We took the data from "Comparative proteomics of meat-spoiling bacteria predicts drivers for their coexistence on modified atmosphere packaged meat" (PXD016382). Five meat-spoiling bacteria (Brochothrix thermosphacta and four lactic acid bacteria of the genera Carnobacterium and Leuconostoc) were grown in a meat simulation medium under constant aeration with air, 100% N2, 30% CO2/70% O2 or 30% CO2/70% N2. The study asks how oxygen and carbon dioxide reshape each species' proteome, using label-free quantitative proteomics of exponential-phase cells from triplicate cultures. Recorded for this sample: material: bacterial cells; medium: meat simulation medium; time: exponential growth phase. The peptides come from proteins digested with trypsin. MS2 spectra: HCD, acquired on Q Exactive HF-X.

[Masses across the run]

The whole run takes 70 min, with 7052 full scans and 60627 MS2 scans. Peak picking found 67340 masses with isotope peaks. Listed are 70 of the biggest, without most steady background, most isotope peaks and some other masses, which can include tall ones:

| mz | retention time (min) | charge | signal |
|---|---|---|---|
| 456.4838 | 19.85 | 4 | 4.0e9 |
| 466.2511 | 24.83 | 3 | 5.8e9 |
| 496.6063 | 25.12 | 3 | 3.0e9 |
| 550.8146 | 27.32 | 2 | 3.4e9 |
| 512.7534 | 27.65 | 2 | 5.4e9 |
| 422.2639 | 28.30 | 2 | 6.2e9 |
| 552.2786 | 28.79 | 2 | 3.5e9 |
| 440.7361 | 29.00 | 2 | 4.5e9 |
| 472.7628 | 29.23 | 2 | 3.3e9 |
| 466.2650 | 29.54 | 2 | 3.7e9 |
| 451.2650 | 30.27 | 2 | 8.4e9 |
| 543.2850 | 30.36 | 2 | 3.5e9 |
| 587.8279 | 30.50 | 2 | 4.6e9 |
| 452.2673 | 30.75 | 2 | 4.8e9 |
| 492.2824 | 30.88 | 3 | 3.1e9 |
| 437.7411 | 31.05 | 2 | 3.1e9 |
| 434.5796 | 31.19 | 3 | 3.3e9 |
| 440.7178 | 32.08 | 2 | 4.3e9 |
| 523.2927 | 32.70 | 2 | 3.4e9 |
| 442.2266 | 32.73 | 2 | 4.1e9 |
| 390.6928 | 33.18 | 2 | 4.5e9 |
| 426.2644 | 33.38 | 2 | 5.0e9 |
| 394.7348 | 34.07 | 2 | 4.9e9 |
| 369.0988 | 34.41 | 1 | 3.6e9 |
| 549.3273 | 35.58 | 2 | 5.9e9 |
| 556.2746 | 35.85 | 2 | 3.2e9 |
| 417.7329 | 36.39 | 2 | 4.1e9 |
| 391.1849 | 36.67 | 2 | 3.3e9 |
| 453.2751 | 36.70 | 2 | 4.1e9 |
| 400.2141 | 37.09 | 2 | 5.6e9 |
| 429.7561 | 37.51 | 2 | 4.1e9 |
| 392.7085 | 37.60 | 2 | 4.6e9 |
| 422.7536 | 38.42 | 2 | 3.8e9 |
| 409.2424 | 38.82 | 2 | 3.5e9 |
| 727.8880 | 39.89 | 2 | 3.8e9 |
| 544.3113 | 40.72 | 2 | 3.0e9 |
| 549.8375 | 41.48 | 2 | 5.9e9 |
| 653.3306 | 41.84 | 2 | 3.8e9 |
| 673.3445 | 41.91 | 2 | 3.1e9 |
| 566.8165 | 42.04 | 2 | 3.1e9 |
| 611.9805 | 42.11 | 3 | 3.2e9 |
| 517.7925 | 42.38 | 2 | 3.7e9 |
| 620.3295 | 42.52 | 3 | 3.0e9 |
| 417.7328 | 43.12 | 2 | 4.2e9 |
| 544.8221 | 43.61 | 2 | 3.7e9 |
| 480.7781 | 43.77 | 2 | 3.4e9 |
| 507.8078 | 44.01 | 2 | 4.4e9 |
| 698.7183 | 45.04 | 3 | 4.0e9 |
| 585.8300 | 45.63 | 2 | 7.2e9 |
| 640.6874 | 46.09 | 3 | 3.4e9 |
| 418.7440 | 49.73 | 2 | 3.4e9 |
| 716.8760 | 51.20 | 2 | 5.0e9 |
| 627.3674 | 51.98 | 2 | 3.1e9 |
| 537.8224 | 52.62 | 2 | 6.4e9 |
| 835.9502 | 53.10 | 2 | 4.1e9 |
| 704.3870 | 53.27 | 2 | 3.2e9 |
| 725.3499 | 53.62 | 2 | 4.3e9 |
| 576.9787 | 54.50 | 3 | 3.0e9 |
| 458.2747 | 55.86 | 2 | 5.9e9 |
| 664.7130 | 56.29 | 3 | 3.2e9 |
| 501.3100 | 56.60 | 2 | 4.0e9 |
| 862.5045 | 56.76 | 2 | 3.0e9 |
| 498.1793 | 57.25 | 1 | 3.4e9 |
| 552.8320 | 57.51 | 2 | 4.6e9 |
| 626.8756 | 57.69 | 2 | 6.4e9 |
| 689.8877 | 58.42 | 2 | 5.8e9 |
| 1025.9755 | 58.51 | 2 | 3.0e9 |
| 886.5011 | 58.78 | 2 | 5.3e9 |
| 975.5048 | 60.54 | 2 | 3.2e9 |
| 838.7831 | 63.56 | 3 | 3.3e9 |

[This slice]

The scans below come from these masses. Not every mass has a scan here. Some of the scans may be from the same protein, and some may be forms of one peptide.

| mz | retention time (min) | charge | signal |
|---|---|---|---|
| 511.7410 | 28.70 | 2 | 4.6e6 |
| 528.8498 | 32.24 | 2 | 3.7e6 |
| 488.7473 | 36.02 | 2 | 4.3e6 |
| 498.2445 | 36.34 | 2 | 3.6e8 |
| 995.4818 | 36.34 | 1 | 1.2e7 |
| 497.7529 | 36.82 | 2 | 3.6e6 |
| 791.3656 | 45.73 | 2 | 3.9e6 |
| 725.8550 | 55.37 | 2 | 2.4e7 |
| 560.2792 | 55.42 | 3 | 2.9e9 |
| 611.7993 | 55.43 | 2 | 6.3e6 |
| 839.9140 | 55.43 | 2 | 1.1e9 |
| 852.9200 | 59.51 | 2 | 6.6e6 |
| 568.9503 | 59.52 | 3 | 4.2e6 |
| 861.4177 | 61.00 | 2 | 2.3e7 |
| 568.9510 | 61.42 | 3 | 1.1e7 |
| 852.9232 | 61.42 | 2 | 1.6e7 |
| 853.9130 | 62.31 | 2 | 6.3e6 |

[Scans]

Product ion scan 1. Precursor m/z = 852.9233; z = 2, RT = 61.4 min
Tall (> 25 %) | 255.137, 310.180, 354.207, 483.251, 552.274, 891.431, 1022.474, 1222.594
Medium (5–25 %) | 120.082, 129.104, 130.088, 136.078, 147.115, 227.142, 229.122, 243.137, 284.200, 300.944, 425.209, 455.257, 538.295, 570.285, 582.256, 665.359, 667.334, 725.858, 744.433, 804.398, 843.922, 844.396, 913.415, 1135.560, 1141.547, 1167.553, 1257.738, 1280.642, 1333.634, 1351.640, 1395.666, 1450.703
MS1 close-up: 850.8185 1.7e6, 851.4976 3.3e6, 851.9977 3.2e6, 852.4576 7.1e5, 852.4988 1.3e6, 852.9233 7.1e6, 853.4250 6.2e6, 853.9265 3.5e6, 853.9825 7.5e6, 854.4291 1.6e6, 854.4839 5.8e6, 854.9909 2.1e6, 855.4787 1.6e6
Best match: (+26)-LDVESLMSHELDYK [probable]
Source protein: Zinc-dependent alcohol dehydrogenase family protein (KII88_01880, A0AB35FY11)
Assignments:
  129.104 y_1-18
  130.088 y_1-17
  136.078 imm(Y)
  147.115 y_1
  227.142 a_2
  229.122 internal VE
  243.137 internal EL
  255.137 b_2
  310.180 y_2
  354.207 b_3
  425.209 y_3
  455.257 a_4
  483.251 b_4
  538.295 y_4
  552.274 b_5-18
  570.285 b_5
  665.359 b_6-18
  667.334 y_5
  725.858 y_12(2+)
  804.398 y_6
  843.922 p-18(2+)
  891.431 y_7
  1022.474 y_8
  1135.560 y_9
  1167.553 b_10
  1222.594 y_10
  1280.642 b_11
  1333.634 y_11-18
  1351.640 y_11
  1395.666 b_12
  1450.703 y_12

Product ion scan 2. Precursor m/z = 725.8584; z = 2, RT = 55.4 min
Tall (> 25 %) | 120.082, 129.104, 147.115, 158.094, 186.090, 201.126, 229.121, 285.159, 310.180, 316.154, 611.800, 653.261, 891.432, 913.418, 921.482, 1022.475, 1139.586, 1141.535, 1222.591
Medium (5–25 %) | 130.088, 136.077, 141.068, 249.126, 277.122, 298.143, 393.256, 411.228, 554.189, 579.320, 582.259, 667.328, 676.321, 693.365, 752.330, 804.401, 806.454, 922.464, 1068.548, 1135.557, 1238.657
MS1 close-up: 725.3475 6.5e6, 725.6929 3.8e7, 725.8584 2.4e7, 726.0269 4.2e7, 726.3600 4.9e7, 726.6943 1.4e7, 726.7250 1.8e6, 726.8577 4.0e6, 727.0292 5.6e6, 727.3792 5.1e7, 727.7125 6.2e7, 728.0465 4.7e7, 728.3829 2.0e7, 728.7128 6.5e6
Compared with scan 1, the neutral mass is about 254.13 Da lighter. The peaks in common include scan 1's y_1, y_2, y_6, y_7, y_8, y_9 and y_10. Moved by the same mass: that scan's b_4 to 229.121 (b_2 here), b_5 to 316.154 (b_3 here), b_10 to 913.418 (b_8 here), b_12 to 1141.535 (b_10 here).
Best match: VESLMSHELDYK [confident]
Source protein: Zinc-dependent alcohol dehydrogenase family protein (KII88_01880, A0AB35FY11)
Assignments:
  129.104 y_1-18
  130.088 y_1-17
  136.077 imm(Y)
  147.115 y_1
  201.126 a_2
  229.121 b_2
  298.143 b_3-18
  310.180 y_2
  316.154 b_3
  411.228 b_4-18
  611.800 y_10(2+)
  676.321 y_11(2+)
  804.401 y_6
  891.432 y_7
  913.418 b_8
  1022.475 y_8
  1135.557 y_9
  1141.535 b_10
  1222.591 y_10

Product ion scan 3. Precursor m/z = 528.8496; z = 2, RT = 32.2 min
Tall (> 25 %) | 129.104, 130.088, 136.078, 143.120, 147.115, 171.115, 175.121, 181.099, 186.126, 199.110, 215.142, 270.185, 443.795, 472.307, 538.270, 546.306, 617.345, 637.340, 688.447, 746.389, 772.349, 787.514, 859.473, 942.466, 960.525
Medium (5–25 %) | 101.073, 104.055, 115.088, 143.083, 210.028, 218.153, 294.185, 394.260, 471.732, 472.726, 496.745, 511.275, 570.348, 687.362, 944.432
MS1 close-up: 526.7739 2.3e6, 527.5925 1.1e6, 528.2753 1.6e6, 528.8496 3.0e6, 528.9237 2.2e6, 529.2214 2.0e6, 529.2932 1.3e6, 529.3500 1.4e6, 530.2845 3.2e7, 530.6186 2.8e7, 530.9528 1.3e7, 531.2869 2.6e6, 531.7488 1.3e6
Best match: LGVVSK(cam)AVVK [likely]
Source protein: Zinc-dependent alcohol dehydrogenase family protein (KII88_01880, A0AB35FY11), if the peptide is right
Assignments:
  129.104 y_1-18
  130.088 y_1-17
  143.120 a_2
  147.115 y_1
  171.115 b_2
  270.185 b_3
  394.260 y_7(2+)
  443.795 y_8(2+)
  472.307 y_9(2+)
  688.447 y_6
  787.514 y_7

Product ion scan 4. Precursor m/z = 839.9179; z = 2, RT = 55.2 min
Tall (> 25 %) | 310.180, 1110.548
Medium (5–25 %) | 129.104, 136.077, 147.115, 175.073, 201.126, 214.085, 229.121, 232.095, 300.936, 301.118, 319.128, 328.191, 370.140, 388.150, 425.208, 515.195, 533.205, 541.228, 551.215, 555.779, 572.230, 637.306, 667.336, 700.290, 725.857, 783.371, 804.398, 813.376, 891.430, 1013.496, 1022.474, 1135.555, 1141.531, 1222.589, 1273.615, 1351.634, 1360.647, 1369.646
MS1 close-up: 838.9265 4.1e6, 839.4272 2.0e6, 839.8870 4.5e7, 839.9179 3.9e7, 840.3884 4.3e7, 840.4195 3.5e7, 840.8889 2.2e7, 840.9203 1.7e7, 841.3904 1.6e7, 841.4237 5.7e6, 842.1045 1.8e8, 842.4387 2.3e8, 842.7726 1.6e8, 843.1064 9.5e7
Against scan 1, the neutral mass is about 26.01 Da lighter. Recurring here: that scan's y_5, y_6, y_7, y_8, y_9, y_10, y_11 and y_12(2+). Moved by the same mass: scan 1's b_2 to 229.121, b_3 to 328.191, b_10 to 1141.531, b_12 to 1369.646.
Best match: LDVESLMSHELDYK [confident]
Source protein: Zinc-dependent alcohol dehydrogenase family protein (KII88_01880, A0AB35FY11)
Assignments:
  129.104 y_1-18
  136.077 imm(Y)
  147.115 y_1
  201.126 a_2
  229.121 b_2
  310.180 y_2
  328.191 b_3
  425.208 y_3
  667.336 y_5
  725.857 y_12(2+)
  783.371 y_13(2+)
  804.398 y_6
  891.430 y_7
  1022.474 y_8
  1135.555 y_9
  1141.531 b_10
  1222.589 y_10
  1351.634 y_11
  1369.646 b_12

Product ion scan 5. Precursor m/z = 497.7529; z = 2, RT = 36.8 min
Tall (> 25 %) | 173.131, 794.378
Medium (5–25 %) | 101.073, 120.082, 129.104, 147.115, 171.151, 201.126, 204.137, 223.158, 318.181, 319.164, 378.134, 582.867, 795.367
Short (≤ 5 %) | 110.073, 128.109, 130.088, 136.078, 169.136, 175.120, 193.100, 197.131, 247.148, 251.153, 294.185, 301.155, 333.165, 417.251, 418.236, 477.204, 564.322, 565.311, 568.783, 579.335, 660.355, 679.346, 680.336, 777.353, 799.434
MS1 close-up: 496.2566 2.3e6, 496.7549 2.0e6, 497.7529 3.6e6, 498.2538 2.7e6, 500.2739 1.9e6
Best match: TVDDFVNGK [confident]
Source protein: Zinc-dependent alcohol dehydrogenase family protein (KII88_01880, A0AB35FY11)
Assignments:
  120.082 imm(F)
  129.104 y_1-18
  130.088 y_1-17
  147.115 y_1
  173.131 a_2
  201.126 b_2
  204.137 y_2
  247.148 internal FV
  301.155 y_3-17
  318.181 y_3
  378.134 internal DDF
  417.251 y_4
  477.204 internal VDDF
  564.322 y_5
  679.346 y_6
  777.353 y_7-17
  794.378 y_7

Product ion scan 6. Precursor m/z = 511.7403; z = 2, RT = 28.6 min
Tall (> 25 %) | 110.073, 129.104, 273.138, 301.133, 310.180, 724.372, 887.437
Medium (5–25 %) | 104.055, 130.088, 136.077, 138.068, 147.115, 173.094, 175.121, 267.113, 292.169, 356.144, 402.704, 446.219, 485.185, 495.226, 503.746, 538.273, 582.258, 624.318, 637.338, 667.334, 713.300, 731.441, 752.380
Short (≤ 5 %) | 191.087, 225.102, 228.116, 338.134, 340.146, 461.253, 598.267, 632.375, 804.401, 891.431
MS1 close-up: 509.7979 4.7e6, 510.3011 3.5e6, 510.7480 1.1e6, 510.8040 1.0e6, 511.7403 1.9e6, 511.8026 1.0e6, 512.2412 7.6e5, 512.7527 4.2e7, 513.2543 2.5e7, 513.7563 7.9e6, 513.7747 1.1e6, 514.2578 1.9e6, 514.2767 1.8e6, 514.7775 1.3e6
Against scan 2, the neutral mass is about 428.24 Da lighter. The peaks in common include that scan's y_1, y_2, y_6 and y_7. Shifted by that mass: scan 2's b_8 to 485.185 (b_4 here), b_10 to 713.300 (b_6 here).
Best match: MSHELDYK [confident]
Source protein: Zinc-dependent alcohol dehydrogenase family protein (KII88_01880, A0AB35FY11)
Assignments:
  104.055 imm(M)
  110.073 imm(H)
  129.104 y_1-18
  130.088 y_1-17
  136.077 imm(Y)
  147.115 y_1
  191.087 a_2
  292.169 y_2-18
  310.180 y_2
  338.134 b_3-18
  356.144 b_3
  402.704 y_6(2+)
  446.219 y_7(2+)
  485.185 b_4
  495.226 internal HELD
  598.267 b_5
  667.334 y_5
  713.300 b_6
  804.401 y_6
  891.431 y_7

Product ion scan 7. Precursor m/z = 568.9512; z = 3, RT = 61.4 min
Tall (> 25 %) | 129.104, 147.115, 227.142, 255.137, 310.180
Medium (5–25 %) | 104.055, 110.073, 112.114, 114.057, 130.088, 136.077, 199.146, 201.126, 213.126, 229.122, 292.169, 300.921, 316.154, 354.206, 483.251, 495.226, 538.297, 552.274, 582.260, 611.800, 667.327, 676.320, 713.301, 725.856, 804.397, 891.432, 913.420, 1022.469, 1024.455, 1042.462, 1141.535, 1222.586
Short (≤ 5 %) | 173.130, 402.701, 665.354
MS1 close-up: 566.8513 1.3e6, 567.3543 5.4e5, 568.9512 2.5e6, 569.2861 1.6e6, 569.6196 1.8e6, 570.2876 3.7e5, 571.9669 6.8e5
The same neutral mass as scan 1, in a different charge state and at about the same time. Recurring here: that scan's y_1, y_2, y_4, y_6, y_7, y_8, y_10 and y_12(2+).
Best match: (+26)-LDVESLMSHELDYK [probable]
Source protein: Zinc-dependent alcohol dehydrogenase family protein (KII88_01880, A0AB35FY11)
Assignments:
  104.055 imm(M)
  110.073 imm(H)
  112.114 a_1
  129.104 y_1-18
  130.088 y_1-17
  136.077 imm(Y)
  147.115 y_1
  173.130 internal SL-28
  201.126 internal SL
  227.142 a_2
  229.122 internal VE
  255.137 b_2
  292.169 y_2-18
  310.180 y_2
  316.154 internal VES
  354.206 b_3
  402.701 y_6(2+)
  483.251 b_4
  495.226 internal HELD
  538.297 y_4
  552.274 b_5-18
  611.800 y_10(2+)
  665.354 b_6-18
  676.320 y_11(2+)
  725.856 y_12(2+)
  804.397 y_6
  891.432 y_7
  1022.469 y_8
  1222.586 y_10

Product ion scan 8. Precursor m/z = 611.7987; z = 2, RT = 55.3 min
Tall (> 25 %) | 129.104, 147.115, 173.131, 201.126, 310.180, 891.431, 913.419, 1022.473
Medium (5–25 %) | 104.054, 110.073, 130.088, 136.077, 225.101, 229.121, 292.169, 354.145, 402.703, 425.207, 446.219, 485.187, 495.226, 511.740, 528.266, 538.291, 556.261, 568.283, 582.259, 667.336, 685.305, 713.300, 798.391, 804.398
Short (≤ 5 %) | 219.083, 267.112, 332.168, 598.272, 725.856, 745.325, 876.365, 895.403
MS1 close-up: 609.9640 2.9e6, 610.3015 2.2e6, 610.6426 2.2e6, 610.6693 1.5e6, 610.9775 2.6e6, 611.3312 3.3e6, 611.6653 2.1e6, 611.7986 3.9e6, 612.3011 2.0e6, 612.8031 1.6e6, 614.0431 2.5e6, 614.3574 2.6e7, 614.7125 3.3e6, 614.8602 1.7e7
Relative to scan 6, this peptide measures about 200.12 Da heavier. Recurring here: scan 6's y_1, y_2, y_5, y_6, y_6(2+), y_7 and y_7(2+). Shifted by that mass: scan 6's b_3 to 556.261 (b_5 here), b_4 to 685.305 (b_6 here), b_5 to 798.391 (b_7 here), b_6 to 913.419 (b_8 here).
Best match: SLMSHELDYK [confident]
Source protein: Zinc-dependent alcohol dehydrogenase family protein (KII88_01880, A0AB35FY11)
Assignments:
  104.054 imm(M)
  110.073 imm(H)
  129.104 y_1-18
  130.088 y_1-17
  136.077 imm(Y)
  147.115 y_1
  173.131 a_2
  201.126 b_2
  219.083 internal MS
  225.101 internal SH
  229.121 internal LD
  267.112 internal HE
  292.169 y_2-18
  310.180 y_2
  332.168 b_3
  354.145 internal SHE
  402.703 y_6(2+)
  425.207 y_3
  446.219 y_7(2+)
  485.187 internal MSHE
  495.226 internal HELD
  511.740 y_8(2+)
  528.266 a_5
  538.291 y_4
  556.261 b_5
  568.283 y_9(2+)
  667.336 y_5
  685.305 b_6
  798.391 b_7
  804.398 y_6
  891.431 y_7
  895.403 b_8-18
  913.419 b_8
  1022.473 y_8

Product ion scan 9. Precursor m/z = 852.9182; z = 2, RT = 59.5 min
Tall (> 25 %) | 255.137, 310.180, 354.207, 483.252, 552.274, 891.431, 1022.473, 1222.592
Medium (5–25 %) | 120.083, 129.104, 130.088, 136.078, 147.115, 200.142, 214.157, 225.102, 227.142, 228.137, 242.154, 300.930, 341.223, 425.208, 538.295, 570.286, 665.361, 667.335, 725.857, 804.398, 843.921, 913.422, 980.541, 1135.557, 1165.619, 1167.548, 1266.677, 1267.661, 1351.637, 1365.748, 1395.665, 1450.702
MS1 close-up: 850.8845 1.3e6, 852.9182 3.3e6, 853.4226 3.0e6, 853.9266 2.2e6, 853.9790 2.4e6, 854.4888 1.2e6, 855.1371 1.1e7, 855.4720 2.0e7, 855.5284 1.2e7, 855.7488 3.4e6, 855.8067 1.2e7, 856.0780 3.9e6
Same neutral mass as scan 7, in a different charge state, but 2 min earlier. Recurring here: scan 7's y_1, y_2, y_4, y_6, y_7, y_8, y_10 and y_12(2+).
Best match: (+26)-LDVESLMSHELDYK [probable]
Source protein: Zinc-dependent alcohol dehydrogenase family protein (KII88_01880, A0AB35FY11)
Assignments:
  129.104 y_1-18
  130.088 y_1-17
  136.078 imm(Y)
  147.115 y_1
  225.102 internal SH
  227.142 a_2
  255.137 b_2
  310.180 y_2
  354.207 b_3
  425.208 y_3
  483.252 b_4
  538.295 y_4
  552.274 b_5-18
  570.286 b_5
  665.361 b_6-18
  667.335 y_5
  725.857 y_12(2+)
  804.398 y_6
  843.921 p-18(2+)
  891.431 y_7
  1022.473 y_8
  1135.557 y_9
  1167.548 b_10
  1222.592 y_10
  1351.637 y_11
  1395.665 b_12
  1450.702 y_12

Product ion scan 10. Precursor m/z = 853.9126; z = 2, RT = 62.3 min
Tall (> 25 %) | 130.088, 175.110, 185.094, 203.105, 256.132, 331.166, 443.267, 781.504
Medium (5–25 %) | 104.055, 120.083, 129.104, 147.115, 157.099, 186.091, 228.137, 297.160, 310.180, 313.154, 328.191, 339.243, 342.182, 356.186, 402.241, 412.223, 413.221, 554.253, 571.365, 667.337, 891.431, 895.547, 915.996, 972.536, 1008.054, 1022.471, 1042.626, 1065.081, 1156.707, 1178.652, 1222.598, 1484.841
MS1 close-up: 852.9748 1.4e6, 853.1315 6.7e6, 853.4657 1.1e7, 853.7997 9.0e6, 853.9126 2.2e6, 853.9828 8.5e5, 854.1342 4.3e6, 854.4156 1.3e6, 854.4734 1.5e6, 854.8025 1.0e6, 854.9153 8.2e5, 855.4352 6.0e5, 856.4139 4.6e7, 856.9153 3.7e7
Compared with scan 4, the neutral mass is about 27.99 Da heavier. Recurring here: scan 4's y_1, y_2, y_5, y_7, y_8 and y_10. Shifted by that mass: scan 4's b_3 to 356.186.
Best match: (fo)-LDVESLMSHELDYK [probable]
Source protein: Zinc-dependent alcohol dehydrogenase family protein (KII88_01880, A0AB35FY11)
Assignments:
  104.055 imm(M)
  129.104 y_1-18
  130.088 y_1-17
  147.115 y_1
  310.180 y_2
  328.191 a_3
  356.186 b_3
  554.253 b_5-18
  667.337 y_5
  891.431 y_7
  1022.471 y_8
  1222.598 y_10

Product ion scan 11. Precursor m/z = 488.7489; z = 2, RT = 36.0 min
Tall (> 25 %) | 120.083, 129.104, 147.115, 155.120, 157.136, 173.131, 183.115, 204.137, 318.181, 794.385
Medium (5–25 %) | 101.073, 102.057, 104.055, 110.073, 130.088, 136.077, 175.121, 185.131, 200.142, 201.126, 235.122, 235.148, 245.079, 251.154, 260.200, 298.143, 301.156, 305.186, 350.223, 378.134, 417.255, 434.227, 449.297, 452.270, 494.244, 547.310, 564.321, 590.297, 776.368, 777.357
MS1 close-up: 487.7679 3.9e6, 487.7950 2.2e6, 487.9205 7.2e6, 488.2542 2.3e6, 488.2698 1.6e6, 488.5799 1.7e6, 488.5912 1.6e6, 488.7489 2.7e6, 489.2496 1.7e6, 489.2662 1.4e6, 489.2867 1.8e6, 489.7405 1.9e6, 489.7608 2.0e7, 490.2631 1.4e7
Compared with scan 5, the neutral mass is about 18.01 Da lighter. Shared peaks include that scan's y_1, y_2, y_3, y_4, y_5 and y_7. Shifted by that mass: that scan's b_2 to 183.115.
Best match: T(-h2o)VDDFVNGK [likely]; else TVD(-h2o)DFVNGK [unlikely]
Source protein: Zinc-dependent alcohol dehydrogenase family protein (KII88_01880, A0AB35FY11)
Assignments (top candidate):
  120.083 imm(F)
  129.104 y_1-18
  130.088 y_1-17
  147.115 y_1
  155.120 a_2
  183.115 b_2
  204.137 y_2
  298.143 b_3
  301.156 y_3-17
  318.181 y_3
  378.134 internal DDF
  417.255 y_4
  564.321 y_5
  776.368 y_7-18
  777.357 y_7-17
  794.385 y_7

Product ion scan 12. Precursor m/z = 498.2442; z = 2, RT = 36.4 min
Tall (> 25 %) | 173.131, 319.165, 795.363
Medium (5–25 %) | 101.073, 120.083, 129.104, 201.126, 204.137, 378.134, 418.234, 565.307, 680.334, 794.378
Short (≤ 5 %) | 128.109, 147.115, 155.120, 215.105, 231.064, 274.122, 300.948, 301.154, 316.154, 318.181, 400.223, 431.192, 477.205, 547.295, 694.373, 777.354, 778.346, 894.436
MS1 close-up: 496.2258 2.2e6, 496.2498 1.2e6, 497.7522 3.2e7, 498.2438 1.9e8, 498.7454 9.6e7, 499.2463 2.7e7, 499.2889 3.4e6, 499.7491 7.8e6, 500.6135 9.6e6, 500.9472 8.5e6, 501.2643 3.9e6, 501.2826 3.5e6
Against scan 5, this peptide measures about 0.98 Da heavier. The peaks in common include that scan's b_2, y_1 and y_2. Moved by the same mass: that scan's y_3 to 319.165, y_4 to 418.234, y_5 to 565.307, y_6 to 680.334, y_7 to 795.363.
Best match: TVDDFVN(deam)GK [probable]
Source protein: Zinc-dependent alcohol dehydrogenase family protein (KII88_01880, A0AB35FY11)
Assignments:
  120.083 imm(F)
  129.104 y_1-18
  147.115 y_1
  173.131 a_2
  201.126 b_2
  204.137 y_2
  215.105 internal VD
  231.064 internal DD
  301.154 y_3-18
  316.154 b_3
  319.165 y_3
  378.134 internal DDF
  400.223 y_4-18
  418.234 y_4
  477.205 internal VDDF
  565.307 y_5
  680.334 y_6
  777.354 y_7-18
  795.363 y_7
  894.436 y_8

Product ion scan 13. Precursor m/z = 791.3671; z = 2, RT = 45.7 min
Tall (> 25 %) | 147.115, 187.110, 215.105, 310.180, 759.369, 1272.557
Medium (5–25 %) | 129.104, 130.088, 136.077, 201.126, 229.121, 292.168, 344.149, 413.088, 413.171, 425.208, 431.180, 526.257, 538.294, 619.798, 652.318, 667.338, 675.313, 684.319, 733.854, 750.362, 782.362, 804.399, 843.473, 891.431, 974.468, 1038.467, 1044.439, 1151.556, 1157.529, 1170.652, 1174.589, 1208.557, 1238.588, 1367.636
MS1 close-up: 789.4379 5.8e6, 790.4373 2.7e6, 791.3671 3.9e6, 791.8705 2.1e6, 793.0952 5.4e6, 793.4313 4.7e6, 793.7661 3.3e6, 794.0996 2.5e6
Compared with scan 4, the neutral mass is about 97.10 Da lighter. The peaks in common include scan 4's y_1, y_2, y_3, y_5, y_6 and y_7. Shifted by that mass: scan 4's b_10 to 1044.439 (b_9 here), b_12 to 1272.557 (b_11 here), y_9 to 1038.467 (y_8 here).
Best match: DVESLM(ox)SHELDYK [confident]
Source protein: Zinc-dependent alcohol dehydrogenase family protein (KII88_01880, A0AB35FY11)
Assignments:
  129.104 y_1-18
  130.088 y_1-17
  136.077 imm(Y)
  147.115 y_1
  187.110 a_2
  201.126 internal SL
  215.105 b_2
  229.121 internal VE
  292.168 y_2-18
  310.180 y_2
  344.149 b_3
  413.171 b_4-18
  425.208 y_3
  431.180 b_4
  526.257 b_5-18
  538.294 y_4
  619.798 y_10(2+)
  652.318 y_11-64(2+)
  667.338 y_5
  675.313 y_11-18(2+)
  684.319 y_11(2+)
  733.854 y_12(2+)
  759.369 p-64(2+)
  782.362 p-18(2+)
  804.399 y_6
  891.431 y_7
  974.468 y_8-64
  1038.467 y_8
  1044.439 b_9
  1151.556 y_9
  1157.529 b_10
  1174.589 y_10-64
  1208.557 b_11-64
  1238.588 y_10
  1272.557 b_11
  1367.636 y_11

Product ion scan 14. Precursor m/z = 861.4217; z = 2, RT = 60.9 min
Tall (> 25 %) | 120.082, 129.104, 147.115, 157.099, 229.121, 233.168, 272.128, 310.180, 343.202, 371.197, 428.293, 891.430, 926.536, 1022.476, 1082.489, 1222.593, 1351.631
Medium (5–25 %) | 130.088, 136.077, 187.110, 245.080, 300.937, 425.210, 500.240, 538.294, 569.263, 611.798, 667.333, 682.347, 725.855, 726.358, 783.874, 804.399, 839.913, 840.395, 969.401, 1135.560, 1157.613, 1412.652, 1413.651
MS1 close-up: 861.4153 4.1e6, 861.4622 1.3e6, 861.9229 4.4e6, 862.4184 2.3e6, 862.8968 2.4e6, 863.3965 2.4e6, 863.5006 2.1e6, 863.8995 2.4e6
Against scan 4, the neutral mass is about 43.01 Da heavier. Shared peaks include that scan's y_5, y_6, y_7, y_8, y_9, y_10, y_11 and y_12(2+). Moved by the same mass: that scan's b_2 to 272.128, b_3 to 371.197, b_12 to 1412.652.
Best match: (carb)-LDVESLMSHELDYK [probable]
Source protein: Zinc-dependent alcohol dehydrogenase family protein (KII88_01880, A0AB35FY11)
Assignments:
  129.104 a_1
  130.088 y_1-17
  136.077 imm(Y)
  147.115 y_1
  157.099 b_1
  229.121 internal VE
  272.128 b_2
  310.180 y_2
  343.202 a_3
  371.197 b_3
  425.210 y_3
  500.240 b_4
  538.294 y_4
  569.263 b_5-18
  611.798 y_10(2+)
  667.333 y_5
  682.347 b_6-18
  725.855 y_12(2+)
  726.358 y_12(2+) M+1
  804.399 y_6
  891.430 y_7
  1022.476 y_8
  1135.560 y_9
  1222.593 y_10
  1351.631 y_11
  1412.652 b_12
  1413.651 b_12 M+1

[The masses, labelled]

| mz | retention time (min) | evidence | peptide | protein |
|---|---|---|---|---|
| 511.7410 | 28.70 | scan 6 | MSHELDYK | Zinc-dependent alcohol dehydrogenase family protein (A0AB35FY11) |
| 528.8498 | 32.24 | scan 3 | LGVVSK(cam)AVVK (uncertain) | Zinc-dependent alcohol dehydrogenase family protein (A0AB35FY11), if the peptide is right |
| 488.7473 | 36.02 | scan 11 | T(-h2o)VDDFVNGK (site uncertain) | Zinc-dependent alcohol dehydrogenase family protein (A0AB35FY11) |
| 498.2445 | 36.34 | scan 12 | TVDDFVN(deam)GK | Zinc-dependent alcohol dehydrogenase family protein (A0AB35FY11) |
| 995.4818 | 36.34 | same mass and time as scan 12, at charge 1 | TVDDFVN(deam)GK | Zinc-dependent alcohol dehydrogenase family protein (A0AB35FY11) |
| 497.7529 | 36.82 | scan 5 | TVDDFVNGK | Zinc-dependent alcohol dehydrogenase family protein (A0AB35FY11) |
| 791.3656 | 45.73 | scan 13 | DVESLM(ox)SHELDYK | Zinc-dependent alcohol dehydrogenase family protein (A0AB35FY11) |
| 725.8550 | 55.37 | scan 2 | VESLMSHELDYK | Zinc-dependent alcohol dehydrogenase family protein (A0AB35FY11) |
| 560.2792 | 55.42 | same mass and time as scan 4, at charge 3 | LDVESLMSHELDYK | Zinc-dependent alcohol dehydrogenase family protein (A0AB35FY11) |
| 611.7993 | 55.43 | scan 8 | SLMSHELDYK | Zinc-dependent alcohol dehydrogenase family protein (A0AB35FY11) |
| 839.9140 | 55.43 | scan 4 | LDVESLMSHELDYK | Zinc-dependent alcohol dehydrogenase family protein (A0AB35FY11) |
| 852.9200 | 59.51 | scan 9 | (+26)-LDVESLMSHELDYK | Zinc-dependent alcohol dehydrogenase family protein (A0AB35FY11) |
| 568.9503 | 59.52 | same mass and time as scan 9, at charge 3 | (+26)-LDVESLMSHELDYK | Zinc-dependent alcohol dehydrogenase family protein (A0AB35FY11) |
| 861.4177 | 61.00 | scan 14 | (carb)-LDVESLMSHELDYK | Zinc-dependent alcohol dehydrogenase family protein (A0AB35FY11) |
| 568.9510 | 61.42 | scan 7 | (+26)-LDVESLMSHELDYK | Zinc-dependent alcohol dehydrogenase family protein (A0AB35FY11) |
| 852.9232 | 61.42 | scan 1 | (+26)-LDVESLMSHELDYK | Zinc-dependent alcohol dehydrogenase family protein (A0AB35FY11) |
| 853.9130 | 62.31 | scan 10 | (fo)-LDVESLMSHELDYK | Zinc-dependent alcohol dehydrogenase family protein (A0AB35FY11) |

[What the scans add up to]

- Scans 1, 2, 4, 5, 6, 7, 8, 9, 10, 11, 12, 13 and 14: 6 peptides of Zinc-dependent alcohol dehydrogenase family protein (KII88_01880, A0AB35FY11). These scans cover residues 300-322 of its 338 residues. Scan 3 may belong here too.